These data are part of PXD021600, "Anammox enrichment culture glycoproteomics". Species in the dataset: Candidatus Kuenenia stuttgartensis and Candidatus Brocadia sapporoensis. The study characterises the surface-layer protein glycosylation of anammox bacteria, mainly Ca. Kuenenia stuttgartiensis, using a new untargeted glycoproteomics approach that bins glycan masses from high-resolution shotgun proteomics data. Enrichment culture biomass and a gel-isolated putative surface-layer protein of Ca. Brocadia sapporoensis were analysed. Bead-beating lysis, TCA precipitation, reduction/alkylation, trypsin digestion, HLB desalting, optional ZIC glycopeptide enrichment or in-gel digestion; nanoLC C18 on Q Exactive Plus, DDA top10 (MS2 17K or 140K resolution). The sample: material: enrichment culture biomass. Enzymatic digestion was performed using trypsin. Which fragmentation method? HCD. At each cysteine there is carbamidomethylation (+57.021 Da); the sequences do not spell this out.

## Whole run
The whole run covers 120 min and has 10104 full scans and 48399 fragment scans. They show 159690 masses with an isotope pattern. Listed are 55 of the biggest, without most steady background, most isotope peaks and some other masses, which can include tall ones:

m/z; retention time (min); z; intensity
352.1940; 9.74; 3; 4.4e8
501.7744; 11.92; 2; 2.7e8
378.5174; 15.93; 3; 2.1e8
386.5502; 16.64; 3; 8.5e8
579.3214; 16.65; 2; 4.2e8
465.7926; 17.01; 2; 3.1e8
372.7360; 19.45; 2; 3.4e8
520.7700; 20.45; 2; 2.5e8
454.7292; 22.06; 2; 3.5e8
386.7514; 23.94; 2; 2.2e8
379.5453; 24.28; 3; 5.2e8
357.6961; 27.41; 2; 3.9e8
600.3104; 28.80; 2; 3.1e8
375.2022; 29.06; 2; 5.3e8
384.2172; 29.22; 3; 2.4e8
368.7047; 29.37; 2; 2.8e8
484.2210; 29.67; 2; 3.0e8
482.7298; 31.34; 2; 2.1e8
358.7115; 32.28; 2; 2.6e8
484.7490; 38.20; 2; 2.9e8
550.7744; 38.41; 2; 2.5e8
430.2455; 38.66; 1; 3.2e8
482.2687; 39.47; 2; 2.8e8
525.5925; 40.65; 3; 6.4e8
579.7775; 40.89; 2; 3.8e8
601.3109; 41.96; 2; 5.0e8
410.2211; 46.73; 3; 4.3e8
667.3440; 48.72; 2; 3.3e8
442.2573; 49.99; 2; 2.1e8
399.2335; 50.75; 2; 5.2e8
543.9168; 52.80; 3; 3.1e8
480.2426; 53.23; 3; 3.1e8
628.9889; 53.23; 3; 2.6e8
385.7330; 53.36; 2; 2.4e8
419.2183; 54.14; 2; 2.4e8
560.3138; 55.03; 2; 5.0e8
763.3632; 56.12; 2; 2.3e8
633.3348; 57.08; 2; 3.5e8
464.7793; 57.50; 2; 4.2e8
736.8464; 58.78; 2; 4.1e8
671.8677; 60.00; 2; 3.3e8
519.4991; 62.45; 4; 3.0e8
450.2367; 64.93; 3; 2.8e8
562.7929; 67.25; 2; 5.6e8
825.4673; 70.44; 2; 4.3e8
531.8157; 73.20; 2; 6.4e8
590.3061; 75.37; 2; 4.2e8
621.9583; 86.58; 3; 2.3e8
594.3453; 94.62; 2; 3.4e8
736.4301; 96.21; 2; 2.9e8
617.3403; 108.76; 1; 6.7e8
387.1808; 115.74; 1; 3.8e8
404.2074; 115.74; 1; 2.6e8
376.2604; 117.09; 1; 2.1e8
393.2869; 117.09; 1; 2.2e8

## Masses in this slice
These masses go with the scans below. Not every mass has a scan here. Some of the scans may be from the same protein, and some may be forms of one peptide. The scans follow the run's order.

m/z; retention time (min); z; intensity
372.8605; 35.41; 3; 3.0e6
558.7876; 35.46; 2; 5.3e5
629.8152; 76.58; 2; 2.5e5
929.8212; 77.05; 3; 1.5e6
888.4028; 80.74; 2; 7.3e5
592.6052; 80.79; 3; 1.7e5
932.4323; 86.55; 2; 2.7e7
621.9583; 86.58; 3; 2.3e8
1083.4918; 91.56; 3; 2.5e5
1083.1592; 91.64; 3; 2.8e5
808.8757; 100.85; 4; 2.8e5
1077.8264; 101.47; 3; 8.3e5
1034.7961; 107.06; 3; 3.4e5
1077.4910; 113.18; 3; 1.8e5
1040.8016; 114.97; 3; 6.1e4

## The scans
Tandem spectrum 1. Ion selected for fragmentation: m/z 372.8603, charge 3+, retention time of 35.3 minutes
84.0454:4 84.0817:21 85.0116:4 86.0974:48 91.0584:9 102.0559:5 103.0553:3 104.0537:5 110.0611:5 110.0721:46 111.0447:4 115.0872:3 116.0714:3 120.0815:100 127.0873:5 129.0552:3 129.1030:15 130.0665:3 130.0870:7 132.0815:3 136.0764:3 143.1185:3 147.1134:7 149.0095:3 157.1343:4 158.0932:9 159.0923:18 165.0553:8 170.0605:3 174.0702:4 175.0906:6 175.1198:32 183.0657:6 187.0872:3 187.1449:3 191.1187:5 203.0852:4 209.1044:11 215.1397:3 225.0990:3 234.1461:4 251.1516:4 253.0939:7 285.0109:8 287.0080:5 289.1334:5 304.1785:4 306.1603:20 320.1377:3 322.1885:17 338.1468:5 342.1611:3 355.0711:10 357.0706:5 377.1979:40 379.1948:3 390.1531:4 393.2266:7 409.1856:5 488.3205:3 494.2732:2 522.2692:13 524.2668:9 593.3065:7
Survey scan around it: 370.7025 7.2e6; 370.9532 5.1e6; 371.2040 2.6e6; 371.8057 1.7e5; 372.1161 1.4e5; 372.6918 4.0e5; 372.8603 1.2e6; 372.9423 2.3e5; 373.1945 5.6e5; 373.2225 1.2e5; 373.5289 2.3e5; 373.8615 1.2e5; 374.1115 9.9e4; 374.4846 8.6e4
Annotation: 175.12 -> y1 | 306.16 -> y2 | 377.20 -> y3 | 524.27 -> y4 | 322.19 -> b3 | 393.23 -> b4 | 522.27 -> b5 | 593.31 -> b6 | 158.09 -> y1-NH3 | 289.13 -> y2-NH3 | 304.18 -> b3-H2O | 157.13 -> a2 | 494.27 -> a5 | 175.09 -> int. AM-CO | 203.09 -> int. AM | 209.10 -> int. HA | 251.15 -> int. IH | 320.14 -> int. HAE-H2O | 338.15 -> int. HAE | 409.19 -> int. HAEA | 84.05 -> immonium E-H2O | 86.10 -> immonium L/I | 102.06 -> immonium E | 104.05 -> immonium M | 110.07 -> immonium H | 120.08 -> immonium F
ID: AIHAEAFAMR, 0.99

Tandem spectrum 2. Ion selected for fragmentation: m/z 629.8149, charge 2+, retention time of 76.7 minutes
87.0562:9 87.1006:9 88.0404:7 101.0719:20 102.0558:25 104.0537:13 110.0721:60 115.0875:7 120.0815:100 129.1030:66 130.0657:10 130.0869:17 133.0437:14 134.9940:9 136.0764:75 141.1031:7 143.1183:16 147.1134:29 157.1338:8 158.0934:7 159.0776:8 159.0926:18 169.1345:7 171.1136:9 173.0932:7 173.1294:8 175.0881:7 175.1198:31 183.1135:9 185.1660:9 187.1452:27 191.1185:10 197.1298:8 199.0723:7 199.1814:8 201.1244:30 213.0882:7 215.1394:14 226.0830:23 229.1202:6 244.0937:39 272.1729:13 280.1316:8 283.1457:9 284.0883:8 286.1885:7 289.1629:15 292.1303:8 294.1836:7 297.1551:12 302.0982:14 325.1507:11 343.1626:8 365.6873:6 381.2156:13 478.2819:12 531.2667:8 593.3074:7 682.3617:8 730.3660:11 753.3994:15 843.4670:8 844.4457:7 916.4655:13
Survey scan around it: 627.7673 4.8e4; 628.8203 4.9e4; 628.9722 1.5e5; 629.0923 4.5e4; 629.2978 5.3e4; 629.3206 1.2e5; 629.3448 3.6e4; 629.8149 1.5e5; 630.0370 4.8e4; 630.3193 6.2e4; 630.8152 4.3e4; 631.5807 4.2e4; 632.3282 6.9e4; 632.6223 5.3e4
Annotation: 147.11 -> y1 | 294.18 -> y2 | 381.22 -> y3 | 682.36 -> y6 | 753.40 -> y7 | 916.47 -> y8 | 244.09 -> b2 | 343.16 -> b3 | 129.10 -> y1-H2O | 130.09 -> y1-NH3 | 226.08 -> b2-H2O | 325.15 -> b3-H2O | 102.06 -> a1 | 292.13 -> int. YAG | 87.06 -> immonium N | 104.05 -> immonium M | 120.08 -> immonium F | 136.08 -> immonium Y
ID: ENVYAGMLSFK, 0.99

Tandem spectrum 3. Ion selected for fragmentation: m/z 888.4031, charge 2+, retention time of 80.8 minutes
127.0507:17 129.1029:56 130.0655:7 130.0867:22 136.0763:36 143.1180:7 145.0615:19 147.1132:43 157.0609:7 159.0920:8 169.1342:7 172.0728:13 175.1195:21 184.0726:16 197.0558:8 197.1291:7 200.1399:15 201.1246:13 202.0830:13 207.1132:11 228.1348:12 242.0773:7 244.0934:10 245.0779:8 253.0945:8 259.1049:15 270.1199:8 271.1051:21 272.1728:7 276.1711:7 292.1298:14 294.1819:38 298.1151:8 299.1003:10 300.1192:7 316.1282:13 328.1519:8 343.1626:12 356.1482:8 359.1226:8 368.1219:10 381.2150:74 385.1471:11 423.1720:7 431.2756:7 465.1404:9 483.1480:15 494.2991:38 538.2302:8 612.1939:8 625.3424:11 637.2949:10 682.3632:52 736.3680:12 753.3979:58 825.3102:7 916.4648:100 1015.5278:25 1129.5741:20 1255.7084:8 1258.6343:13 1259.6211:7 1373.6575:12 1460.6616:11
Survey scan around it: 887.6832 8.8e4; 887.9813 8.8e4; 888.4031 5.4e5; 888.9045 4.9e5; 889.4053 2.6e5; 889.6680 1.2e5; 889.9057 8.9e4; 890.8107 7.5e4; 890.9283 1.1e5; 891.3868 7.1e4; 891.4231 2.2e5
Compared with scan 2, this peptide measures about 517.18 Da heavier. Shared peaks include that scan's y1, y2, y3, y6, y7 and y8.
Annotation: 147.11 -> y1 | 294.18 -> y2 | 381.22 -> y3 | 494.30 -> y4 | 625.34 -> y5 | 682.36 -> y6 | 753.40 -> y7 | 916.46 -> y8 | 1015.53 -> y9 | 1129.57 -> y10 | 1373.66 -> y12 | 145.06 -> b2 | 202.08 -> b3 | 316.13 -> b4 | 129.10 -> y1-H2O | 130.09 -> y1-NH3 | 276.17 -> y2-H2O | 736.37 -> y7-NH3 | 127.05 -> b2-H2O | 184.07 -> b3-H2O | 298.12 -> b4-H2O | 299.10 -> b4-NH3 | 385.15 -> b5-H2O | 172.07 -> int. GN | 201.12 -> int. LS | 244.09 -> int. EN | 245.08 -> int. DE | 259.10 -> int. SGN | 292.13 -> int. YAG | 343.16 -> int. ENV | 359.12 -> int. DEN | 423.17 -> int. YAGM | 136.08 -> immonium Y
ID: GSGNSDENVYAGMLSFK, 0.99

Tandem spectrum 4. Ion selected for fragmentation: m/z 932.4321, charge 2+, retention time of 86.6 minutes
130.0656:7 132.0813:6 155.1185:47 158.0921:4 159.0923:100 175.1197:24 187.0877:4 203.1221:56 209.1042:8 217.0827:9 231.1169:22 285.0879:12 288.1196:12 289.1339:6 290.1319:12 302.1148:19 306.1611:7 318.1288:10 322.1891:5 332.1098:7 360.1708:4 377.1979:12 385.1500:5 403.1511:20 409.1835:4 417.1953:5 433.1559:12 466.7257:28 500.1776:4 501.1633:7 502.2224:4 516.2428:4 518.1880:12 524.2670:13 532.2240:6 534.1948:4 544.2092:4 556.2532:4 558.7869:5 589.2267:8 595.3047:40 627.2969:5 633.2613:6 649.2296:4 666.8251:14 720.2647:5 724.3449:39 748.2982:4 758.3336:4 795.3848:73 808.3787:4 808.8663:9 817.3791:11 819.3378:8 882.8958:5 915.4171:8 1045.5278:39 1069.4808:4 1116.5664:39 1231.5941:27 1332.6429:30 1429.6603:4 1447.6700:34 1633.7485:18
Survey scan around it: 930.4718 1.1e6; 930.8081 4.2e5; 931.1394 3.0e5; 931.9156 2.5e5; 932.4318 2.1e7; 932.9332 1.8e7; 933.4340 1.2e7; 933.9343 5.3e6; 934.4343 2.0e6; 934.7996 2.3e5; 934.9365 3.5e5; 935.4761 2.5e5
Relative to scan 1, this peptide measures about 747.29 Da heavier. The peaks in common include scan 1's y1, y2, y3 and y4. Shifted by that mass: scan 1's b3 to 1069.48 (b9 here).
Annotation: 175.12 -> y1 | 306.16 -> y2 | 377.20 -> y3 | 524.27 -> y4 | 595.30 -> y5 | 724.34 -> y6 | 795.38 -> y7 | 466.73 -> y8++ | 1045.53 -> y9 | 1116.57 -> y10 | 558.79 -> y10++ | 1231.59 -> y11 | 1332.64 -> y12 | 666.83 -> y12++ | 1447.67 -> y13 | 1633.75 -> y14 | 817.38 -> y14++ | 882.90 -> y15++ | 231.12 -> b2 | 417.20 -> b3 | 532.22 -> b4 | 748.30 -> b6 | 819.34 -> b7 | 1069.48 -> b9 | 158.09 -> y1-NH3 | 289.13 -> y2-NH3 | 360.17 -> y3-NH3 | 915.42 -> y8-NH3 | 1429.66 -> y13-H2O | 808.38 -> y14-H2O++ | 808.87 -> y14-NH3++ | 203.12 -> a2 | 209.10 -> int. HA | 217.08 -> int. DT | 288.12 -> int. TDA | 290.13 -> int. MW-CO | 302.11 -> int. WD | 318.13 -> int. MW | 322.19 -> int. AIH | 332.11 -> int. DTD | 409.18 -> int. HAEA | 433.16 -> int. MWD | 518.19 -> int. WDTD | 159.09 -> immonium W
ID: VMWDTDAIHAEAFAMR, 0.99

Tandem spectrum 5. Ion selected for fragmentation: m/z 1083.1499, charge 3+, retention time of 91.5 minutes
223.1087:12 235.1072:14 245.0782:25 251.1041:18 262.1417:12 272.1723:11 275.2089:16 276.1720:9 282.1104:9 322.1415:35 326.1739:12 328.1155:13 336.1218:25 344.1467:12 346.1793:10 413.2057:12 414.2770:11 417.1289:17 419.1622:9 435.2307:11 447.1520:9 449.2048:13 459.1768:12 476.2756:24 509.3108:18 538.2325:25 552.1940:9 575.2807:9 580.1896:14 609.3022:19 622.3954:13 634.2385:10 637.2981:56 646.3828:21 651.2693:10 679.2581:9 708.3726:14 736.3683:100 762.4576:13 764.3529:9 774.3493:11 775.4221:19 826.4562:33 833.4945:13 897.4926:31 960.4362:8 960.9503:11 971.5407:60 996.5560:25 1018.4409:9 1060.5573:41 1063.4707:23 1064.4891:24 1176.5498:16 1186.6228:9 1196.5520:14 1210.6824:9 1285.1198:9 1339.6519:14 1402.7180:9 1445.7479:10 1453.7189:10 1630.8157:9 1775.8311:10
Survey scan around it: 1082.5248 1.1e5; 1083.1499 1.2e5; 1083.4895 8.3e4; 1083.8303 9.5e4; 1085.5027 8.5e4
Annotation: 275.21 -> y2 | 509.31 -> y4 | 622.40 -> y5 | 826.46 -> y7 | 897.49 -> y8 | 1060.56 -> y9 | 1402.72 -> y12 | 960.95 -> y18++ | 1018.44 -> y19++ | 344.15 -> b3 | 459.18 -> b4 | 679.26 -> b6 | 762.46 -> y7-CH4SO | 833.49 -> y8-CH4SO | 996.56 -> y9-CH4SO | 651.27 -> a6
ID: VDEDGYLSYAVDGSGN(deam)SDENVYAGM(ox)LSFKK, 0.80 or VDEDGYLSYAVDGSGNSDENVYAGM(ox)LSFKK isolated at M+1, 0.05 or VDEDGYLSYAVDGSGNSDEN(deam)VYAGM(ox)LSFKK, 0.05

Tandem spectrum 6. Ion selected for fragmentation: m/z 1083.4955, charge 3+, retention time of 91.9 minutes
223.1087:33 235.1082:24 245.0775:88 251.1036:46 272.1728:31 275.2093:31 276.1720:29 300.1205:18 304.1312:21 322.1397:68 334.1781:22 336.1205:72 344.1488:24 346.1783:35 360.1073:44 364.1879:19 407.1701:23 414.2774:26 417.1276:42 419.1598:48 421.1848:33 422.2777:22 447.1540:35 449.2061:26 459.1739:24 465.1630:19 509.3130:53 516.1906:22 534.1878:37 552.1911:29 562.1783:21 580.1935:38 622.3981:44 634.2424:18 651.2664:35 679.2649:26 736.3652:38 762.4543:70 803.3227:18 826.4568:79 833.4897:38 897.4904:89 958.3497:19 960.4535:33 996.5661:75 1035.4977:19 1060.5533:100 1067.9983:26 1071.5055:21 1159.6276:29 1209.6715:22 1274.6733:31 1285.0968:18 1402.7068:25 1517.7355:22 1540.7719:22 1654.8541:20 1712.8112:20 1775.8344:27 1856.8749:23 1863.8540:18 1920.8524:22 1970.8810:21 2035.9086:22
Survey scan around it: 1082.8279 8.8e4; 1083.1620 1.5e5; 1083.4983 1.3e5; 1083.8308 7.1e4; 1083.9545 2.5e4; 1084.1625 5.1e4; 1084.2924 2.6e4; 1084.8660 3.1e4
Annotation: 275.21 -> y2 | 422.28 -> y3 | 509.31 -> y4 | 622.40 -> y5 | 826.46 -> y7 | 897.49 -> y8 | 1060.55 -> y9 | 1159.63 -> y10 | 1402.71 -> y12 | 1517.74 -> y13 | 1775.83 -> y16 | 960.45 -> y18++ | 344.15 -> b3 | 459.17 -> b4 | 516.19 -> b5 | 679.26 -> b6 | 762.45 -> y7-CH4SO | 833.49 -> y8-CH4SO | 1209.67 -> y11-CH4SO | 1540.77 -> y14-CH4SO | 651.27 -> a6 | 304.13 -> int. SYA-H2O | 322.14 -> int. SYA | 334.18 -> int. GYL | 336.12 -> int. DGY | 346.18 -> int. YLS-H2O | 360.11 -> int. DED | 364.19 -> int. YLS | 417.13 -> int. DEDG | 449.21 -> int. DGYL | 465.16 -> int. EDGY
ID: VDEDGYLSYAVDGSGNSDENVYAGM(ox)LSFKK isolated at M+2, 0.85 or VDEDGYLSYAVDGSGN(deam)SDENVYAGM(ox)LSFKK isolated at M+1, 0.15

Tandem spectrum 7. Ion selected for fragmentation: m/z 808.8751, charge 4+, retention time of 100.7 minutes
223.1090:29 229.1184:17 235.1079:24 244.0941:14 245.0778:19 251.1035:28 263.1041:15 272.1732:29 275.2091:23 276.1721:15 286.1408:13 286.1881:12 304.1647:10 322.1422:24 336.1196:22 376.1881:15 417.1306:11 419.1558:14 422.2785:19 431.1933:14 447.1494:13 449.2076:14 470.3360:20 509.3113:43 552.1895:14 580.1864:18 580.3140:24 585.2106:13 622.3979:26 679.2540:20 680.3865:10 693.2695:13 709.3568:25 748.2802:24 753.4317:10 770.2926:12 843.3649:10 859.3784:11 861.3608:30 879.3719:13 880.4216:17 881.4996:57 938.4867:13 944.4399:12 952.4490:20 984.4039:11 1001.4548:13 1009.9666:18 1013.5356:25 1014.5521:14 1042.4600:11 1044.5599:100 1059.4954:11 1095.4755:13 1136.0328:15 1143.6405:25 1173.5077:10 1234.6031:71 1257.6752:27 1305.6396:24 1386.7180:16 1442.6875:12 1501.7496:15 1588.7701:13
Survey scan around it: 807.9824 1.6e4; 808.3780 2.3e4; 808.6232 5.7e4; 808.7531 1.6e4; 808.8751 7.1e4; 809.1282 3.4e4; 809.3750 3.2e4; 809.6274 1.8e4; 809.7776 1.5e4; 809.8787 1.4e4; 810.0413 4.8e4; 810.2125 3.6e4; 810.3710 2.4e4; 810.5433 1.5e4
Annotation: 275.21 -> y2 | 422.28 -> y3 | 509.31 -> y4 | 622.40 -> y5 | 753.43 -> y6 | 881.50 -> y8 | 1044.56 -> y9 | 1143.64 -> y10 | 1257.68 -> y11 | 1386.72 -> y12 | 1501.75 -> y13 | 1588.77 -> y14 | 880.42 -> y16++ | 952.45 -> y18++ | 1009.97 -> y19++ | 1059.50 -> y20++ | 679.25 -> b6 | 879.37 -> b8 | 1042.46 -> b9 | 1001.45 -> y19-NH3++ | 861.36 -> b8-H2O | 1095.48 -> b10-H2O | 223.11 -> int. SY-CO | 235.11 -> int. YA | 244.09 -> int. EN | 245.08 -> int. DE | 251.10 -> int. SY | 276.17 -> int. FK | 286.14 -> int. AVD | 322.14 -> int. SYA | 336.12 -> int. DGY | 417.13 -> int. DEDG | 449.21 -> int. DGYL
ID: VDEDGYLSYAVDGSGNSDENVYAGMLSFKK isolated at M+2, 0.99

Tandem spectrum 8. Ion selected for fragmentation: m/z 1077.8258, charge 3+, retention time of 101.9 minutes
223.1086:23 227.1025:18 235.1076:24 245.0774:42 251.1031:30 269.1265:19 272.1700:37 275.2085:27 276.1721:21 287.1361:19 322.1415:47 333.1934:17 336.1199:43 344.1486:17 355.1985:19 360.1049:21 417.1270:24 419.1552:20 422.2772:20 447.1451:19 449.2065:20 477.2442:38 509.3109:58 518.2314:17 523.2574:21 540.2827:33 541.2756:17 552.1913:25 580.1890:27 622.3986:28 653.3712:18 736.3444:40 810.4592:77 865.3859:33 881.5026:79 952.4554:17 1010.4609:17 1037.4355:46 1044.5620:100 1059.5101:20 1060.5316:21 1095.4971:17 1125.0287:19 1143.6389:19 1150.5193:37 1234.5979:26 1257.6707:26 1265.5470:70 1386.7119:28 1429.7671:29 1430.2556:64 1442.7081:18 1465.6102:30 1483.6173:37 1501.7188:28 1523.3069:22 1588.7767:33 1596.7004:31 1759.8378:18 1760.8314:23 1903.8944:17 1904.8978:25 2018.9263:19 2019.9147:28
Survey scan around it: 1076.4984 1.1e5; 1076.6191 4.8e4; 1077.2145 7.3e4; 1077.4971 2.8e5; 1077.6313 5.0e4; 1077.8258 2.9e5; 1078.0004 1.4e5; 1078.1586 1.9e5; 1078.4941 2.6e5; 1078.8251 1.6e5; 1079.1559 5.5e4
Annotation: 275.21 -> y2 | 422.28 -> y3 | 509.31 -> y4 | 622.40 -> y5 | 810.46 -> y7 | 881.50 -> y8 | 1044.56 -> y9 | 1143.64 -> y10 | 1257.67 -> y11 | 1386.71 -> y12 | 1501.72 -> y13 | 1588.78 -> y14 | 1759.84 -> y16 | 1903.89 -> y18 | 952.46 -> y18++ | 2018.93 -> y19 | 1059.51 -> y20++ | 344.15 -> b3 | 322.14 -> int. SYA | 336.12 -> int. DGY | 360.10 -> int. DED | 417.13 -> int. DEDG | 449.21 -> int. DGYL | 1760.83 -> y16 13C | 1904.90 -> y18 13C | 2019.91 -> y19 13C
ID: VDEDGYLSYAVDGSGNSDENVYAGMLSFKK isolated at M+1, 0.85

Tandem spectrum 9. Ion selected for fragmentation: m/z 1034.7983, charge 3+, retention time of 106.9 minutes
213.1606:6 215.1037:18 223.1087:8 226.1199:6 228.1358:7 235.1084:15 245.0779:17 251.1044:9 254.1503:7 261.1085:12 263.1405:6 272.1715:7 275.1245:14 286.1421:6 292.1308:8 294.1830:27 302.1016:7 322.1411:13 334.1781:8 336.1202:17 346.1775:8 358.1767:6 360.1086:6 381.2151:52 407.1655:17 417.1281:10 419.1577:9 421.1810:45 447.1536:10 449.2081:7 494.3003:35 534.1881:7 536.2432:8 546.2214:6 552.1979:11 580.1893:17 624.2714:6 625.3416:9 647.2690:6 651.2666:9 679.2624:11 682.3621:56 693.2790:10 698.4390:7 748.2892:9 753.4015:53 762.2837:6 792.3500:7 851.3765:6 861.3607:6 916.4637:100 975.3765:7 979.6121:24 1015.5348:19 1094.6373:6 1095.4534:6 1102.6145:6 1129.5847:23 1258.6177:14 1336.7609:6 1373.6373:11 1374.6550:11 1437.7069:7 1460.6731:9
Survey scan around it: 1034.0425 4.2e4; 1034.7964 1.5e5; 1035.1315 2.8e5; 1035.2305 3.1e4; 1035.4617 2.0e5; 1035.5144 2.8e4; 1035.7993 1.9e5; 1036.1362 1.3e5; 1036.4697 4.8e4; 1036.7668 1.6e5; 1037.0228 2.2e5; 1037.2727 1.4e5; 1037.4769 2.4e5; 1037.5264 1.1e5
Relative to scan 3, this peptide measures about 1326.58 Da heavier. The peaks in common include scan 3's y4, y5, y6, y7, y8, y9, y10 and y12.
Annotation: 294.18 -> y2 | 381.22 -> y3 | 494.30 -> y4 | 625.34 -> y5 | 682.36 -> y6 | 753.40 -> y7 | 916.46 -> y8 | 1015.53 -> y9 | 1129.58 -> y10 | 1258.62 -> y11 | 1373.64 -> y12 | 1460.67 -> y13 | 215.10 -> b2 | 679.26 -> b6 | 792.35 -> b7 | 851.38 -> y16-NH3++ | 861.36 -> b8-H2O | 651.27 -> a6 | 223.11 -> int. SY-CO | 235.11 -> int. YA | 245.08 -> int. DE | 251.10 -> int. SY | 263.14 -> int. VY | 286.14 -> int. AVD | 292.13 -> int. YAG | 302.10 -> int. EDG | 322.14 -> int. SYA | 334.18 -> int. GYL | 336.12 -> int. DGY | 360.11 -> int. DED | 417.13 -> int. DEDG | 449.21 -> int. DGYL
ID: VDEDGYLSYAVDGSGNSDENVYAGMLSFK, 0.99

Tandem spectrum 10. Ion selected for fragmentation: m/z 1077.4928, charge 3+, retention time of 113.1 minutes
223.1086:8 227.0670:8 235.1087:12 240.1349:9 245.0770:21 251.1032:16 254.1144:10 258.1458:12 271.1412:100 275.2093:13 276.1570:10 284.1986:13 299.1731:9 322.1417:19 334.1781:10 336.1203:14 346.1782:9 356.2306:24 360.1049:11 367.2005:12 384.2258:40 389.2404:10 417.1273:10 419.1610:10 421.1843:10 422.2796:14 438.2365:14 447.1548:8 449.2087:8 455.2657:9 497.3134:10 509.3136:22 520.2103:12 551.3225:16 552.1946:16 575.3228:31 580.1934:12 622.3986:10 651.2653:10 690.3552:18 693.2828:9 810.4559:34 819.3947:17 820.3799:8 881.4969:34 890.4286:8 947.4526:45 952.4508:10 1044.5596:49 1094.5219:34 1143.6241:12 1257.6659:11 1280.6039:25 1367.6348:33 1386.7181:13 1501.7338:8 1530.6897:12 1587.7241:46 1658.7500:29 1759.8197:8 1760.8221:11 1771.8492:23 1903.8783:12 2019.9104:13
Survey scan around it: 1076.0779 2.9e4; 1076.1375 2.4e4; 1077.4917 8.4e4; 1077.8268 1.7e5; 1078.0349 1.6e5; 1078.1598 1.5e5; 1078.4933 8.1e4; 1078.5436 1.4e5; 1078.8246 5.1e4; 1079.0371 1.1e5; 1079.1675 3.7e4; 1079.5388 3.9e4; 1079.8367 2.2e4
Compared with scan 9, the neutral mass is about 128.08 Da heavier. Moved by the same mass: scan 9's y4 to 622.40 (y5 here), y6 to 810.46 (y7 here), y7 to 881.50 (y8 here), y8 to 1044.56 (y9 here), y9 to 1143.62 (y10 here).
Annotation: 275.21 -> y2 | 422.28 -> y3 | 509.31 -> y4 | 622.40 -> y5 | 810.46 -> y7 | 881.50 -> y8 | 1044.56 -> y9 | 1143.62 -> y10 | 1257.67 -> y11 | 1386.72 -> y12 | 1501.73 -> y13 | 1759.82 -> y16 | 1903.88 -> y18 | 952.45 -> y18++ | 322.14 -> int. SYA | 334.18 -> int. GYL | 336.12 -> int. DGY | 360.10 -> int. DED | 417.13 -> int. DEDG | 449.21 -> int. DGYL | 1760.82 -> y16 13C
ID: VDEDGYLSYAVDGSGNSDENVYAGMLSFKK, 0.90
Further peaks fit a co-eluting peptide: NVGILAGYSWFGAEDWIEK, 2+, precursor 1078.03. Ions: 271.14 -> b3 | 276.16 -> y2 | 384.23 -> b4 | 389.24 -> y3 | 497.31 -> b5 | 575.32 -> y4 | 819.39 -> y6 | 890.43 -> y7 | 947.45 -> y8 | 1094.52 -> y9 | 1280.60 -> y10 | 1367.63 -> y11 | 1530.69 -> y12 | 1587.72 -> y13 | 1658.75 -> y14 | 1771.85 -> y15

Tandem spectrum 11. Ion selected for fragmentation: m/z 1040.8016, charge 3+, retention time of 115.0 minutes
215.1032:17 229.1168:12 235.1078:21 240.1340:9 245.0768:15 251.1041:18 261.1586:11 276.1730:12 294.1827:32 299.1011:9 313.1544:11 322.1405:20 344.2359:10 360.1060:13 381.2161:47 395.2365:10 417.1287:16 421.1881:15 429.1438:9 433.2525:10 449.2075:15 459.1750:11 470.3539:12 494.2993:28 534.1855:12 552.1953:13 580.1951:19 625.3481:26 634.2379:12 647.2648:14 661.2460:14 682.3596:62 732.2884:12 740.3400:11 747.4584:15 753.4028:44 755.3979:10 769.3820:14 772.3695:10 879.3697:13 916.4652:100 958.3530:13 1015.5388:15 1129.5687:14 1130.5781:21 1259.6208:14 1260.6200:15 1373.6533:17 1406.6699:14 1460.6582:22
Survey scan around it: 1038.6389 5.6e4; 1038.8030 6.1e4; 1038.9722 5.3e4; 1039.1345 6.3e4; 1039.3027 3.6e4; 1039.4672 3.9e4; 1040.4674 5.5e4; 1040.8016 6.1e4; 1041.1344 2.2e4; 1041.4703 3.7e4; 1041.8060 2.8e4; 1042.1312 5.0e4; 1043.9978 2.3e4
Annotation: 294.18 -> y2 | 381.22 -> y3 | 494.30 -> y4 | 215.10 -> b2 | 459.18 -> b4 | 879.37 -> b8 | 276.17 -> y2-H2O | 661.25 -> b6-H2O
ID: VDEDGYLSYAVDGSGNSDENVYAGM(ox)LSFK isolated at M+2, 0.80

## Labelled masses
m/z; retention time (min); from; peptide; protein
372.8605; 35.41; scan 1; AIHAEAFAMR; Putative outer membrane protein (OMP) (Q1PZX1)
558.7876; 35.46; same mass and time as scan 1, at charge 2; AIHAEAFAMR; Putative outer membrane protein (OMP) (Q1PZX1)
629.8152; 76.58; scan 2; ENVYAGMLSFK; Putative outer membrane protein (OMP) (Q1PZX1)
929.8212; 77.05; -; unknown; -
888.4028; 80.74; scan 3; GSGNSDENVYAGMLSFK; Putative outer membrane protein (OMP) (Q1PZX1)
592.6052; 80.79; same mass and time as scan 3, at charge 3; GSGNSDENVYAGMLSFK; Putative outer membrane protein (OMP) (Q1PZX1)
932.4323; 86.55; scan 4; VMWDTDAIHAEAFAMR; Putative outer membrane protein (OMP) (Q1PZX1)
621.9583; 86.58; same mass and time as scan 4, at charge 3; VMWDTDAIHAEAFAMR; Putative outer membrane protein (OMP) (Q1PZX1)
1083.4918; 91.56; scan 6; VDEDGYLSYAVDGSGNSDENVYAGM(ox)LSFKK isolated at M+2; Putative outer membrane protein (OMP) (Q1PZX1)
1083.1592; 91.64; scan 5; VDEDGYLSYAVDGSGN(deam)SDENVYAGM(ox)LSFKK (uncertain); Putative outer membrane protein (OMP) (Q1PZX1)
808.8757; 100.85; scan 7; VDEDGYLSYAVDGSGNSDENVYAGMLSFKK isolated at M+2; Putative outer membrane protein (OMP) (Q1PZX1)
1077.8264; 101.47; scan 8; VDEDGYLSYAVDGSGNSDENVYAGMLSFKK isolated at M+1; Putative outer membrane protein (OMP) (Q1PZX1)
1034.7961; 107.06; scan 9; VDEDGYLSYAVDGSGNSDENVYAGMLSFK; Putative outer membrane protein (OMP) (Q1PZX1)
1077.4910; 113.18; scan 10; VDEDGYLSYAVDGSGNSDENVYAGMLSFKK; Putative outer membrane protein (OMP) (Q1PZX1)
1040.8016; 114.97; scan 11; VDEDGYLSYAVDGSGNSDENVYAGM(ox)LSFK isolated at M+2 (uncertain); Putative outer membrane protein (OMP) (Q1PZX1), if the peptide is right

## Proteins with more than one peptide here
- Scans 1, 2, 3, 4, 5, 6, 7, 8, 9 and 10: 6 peptides of Putative outer membrane protein (OMP) (KSMBR1_1628, Q1PZX1, Kuenenia stuttgartiensis). These scans cover residues 267-312 of its 556 residues. Scan 11 may belong here too.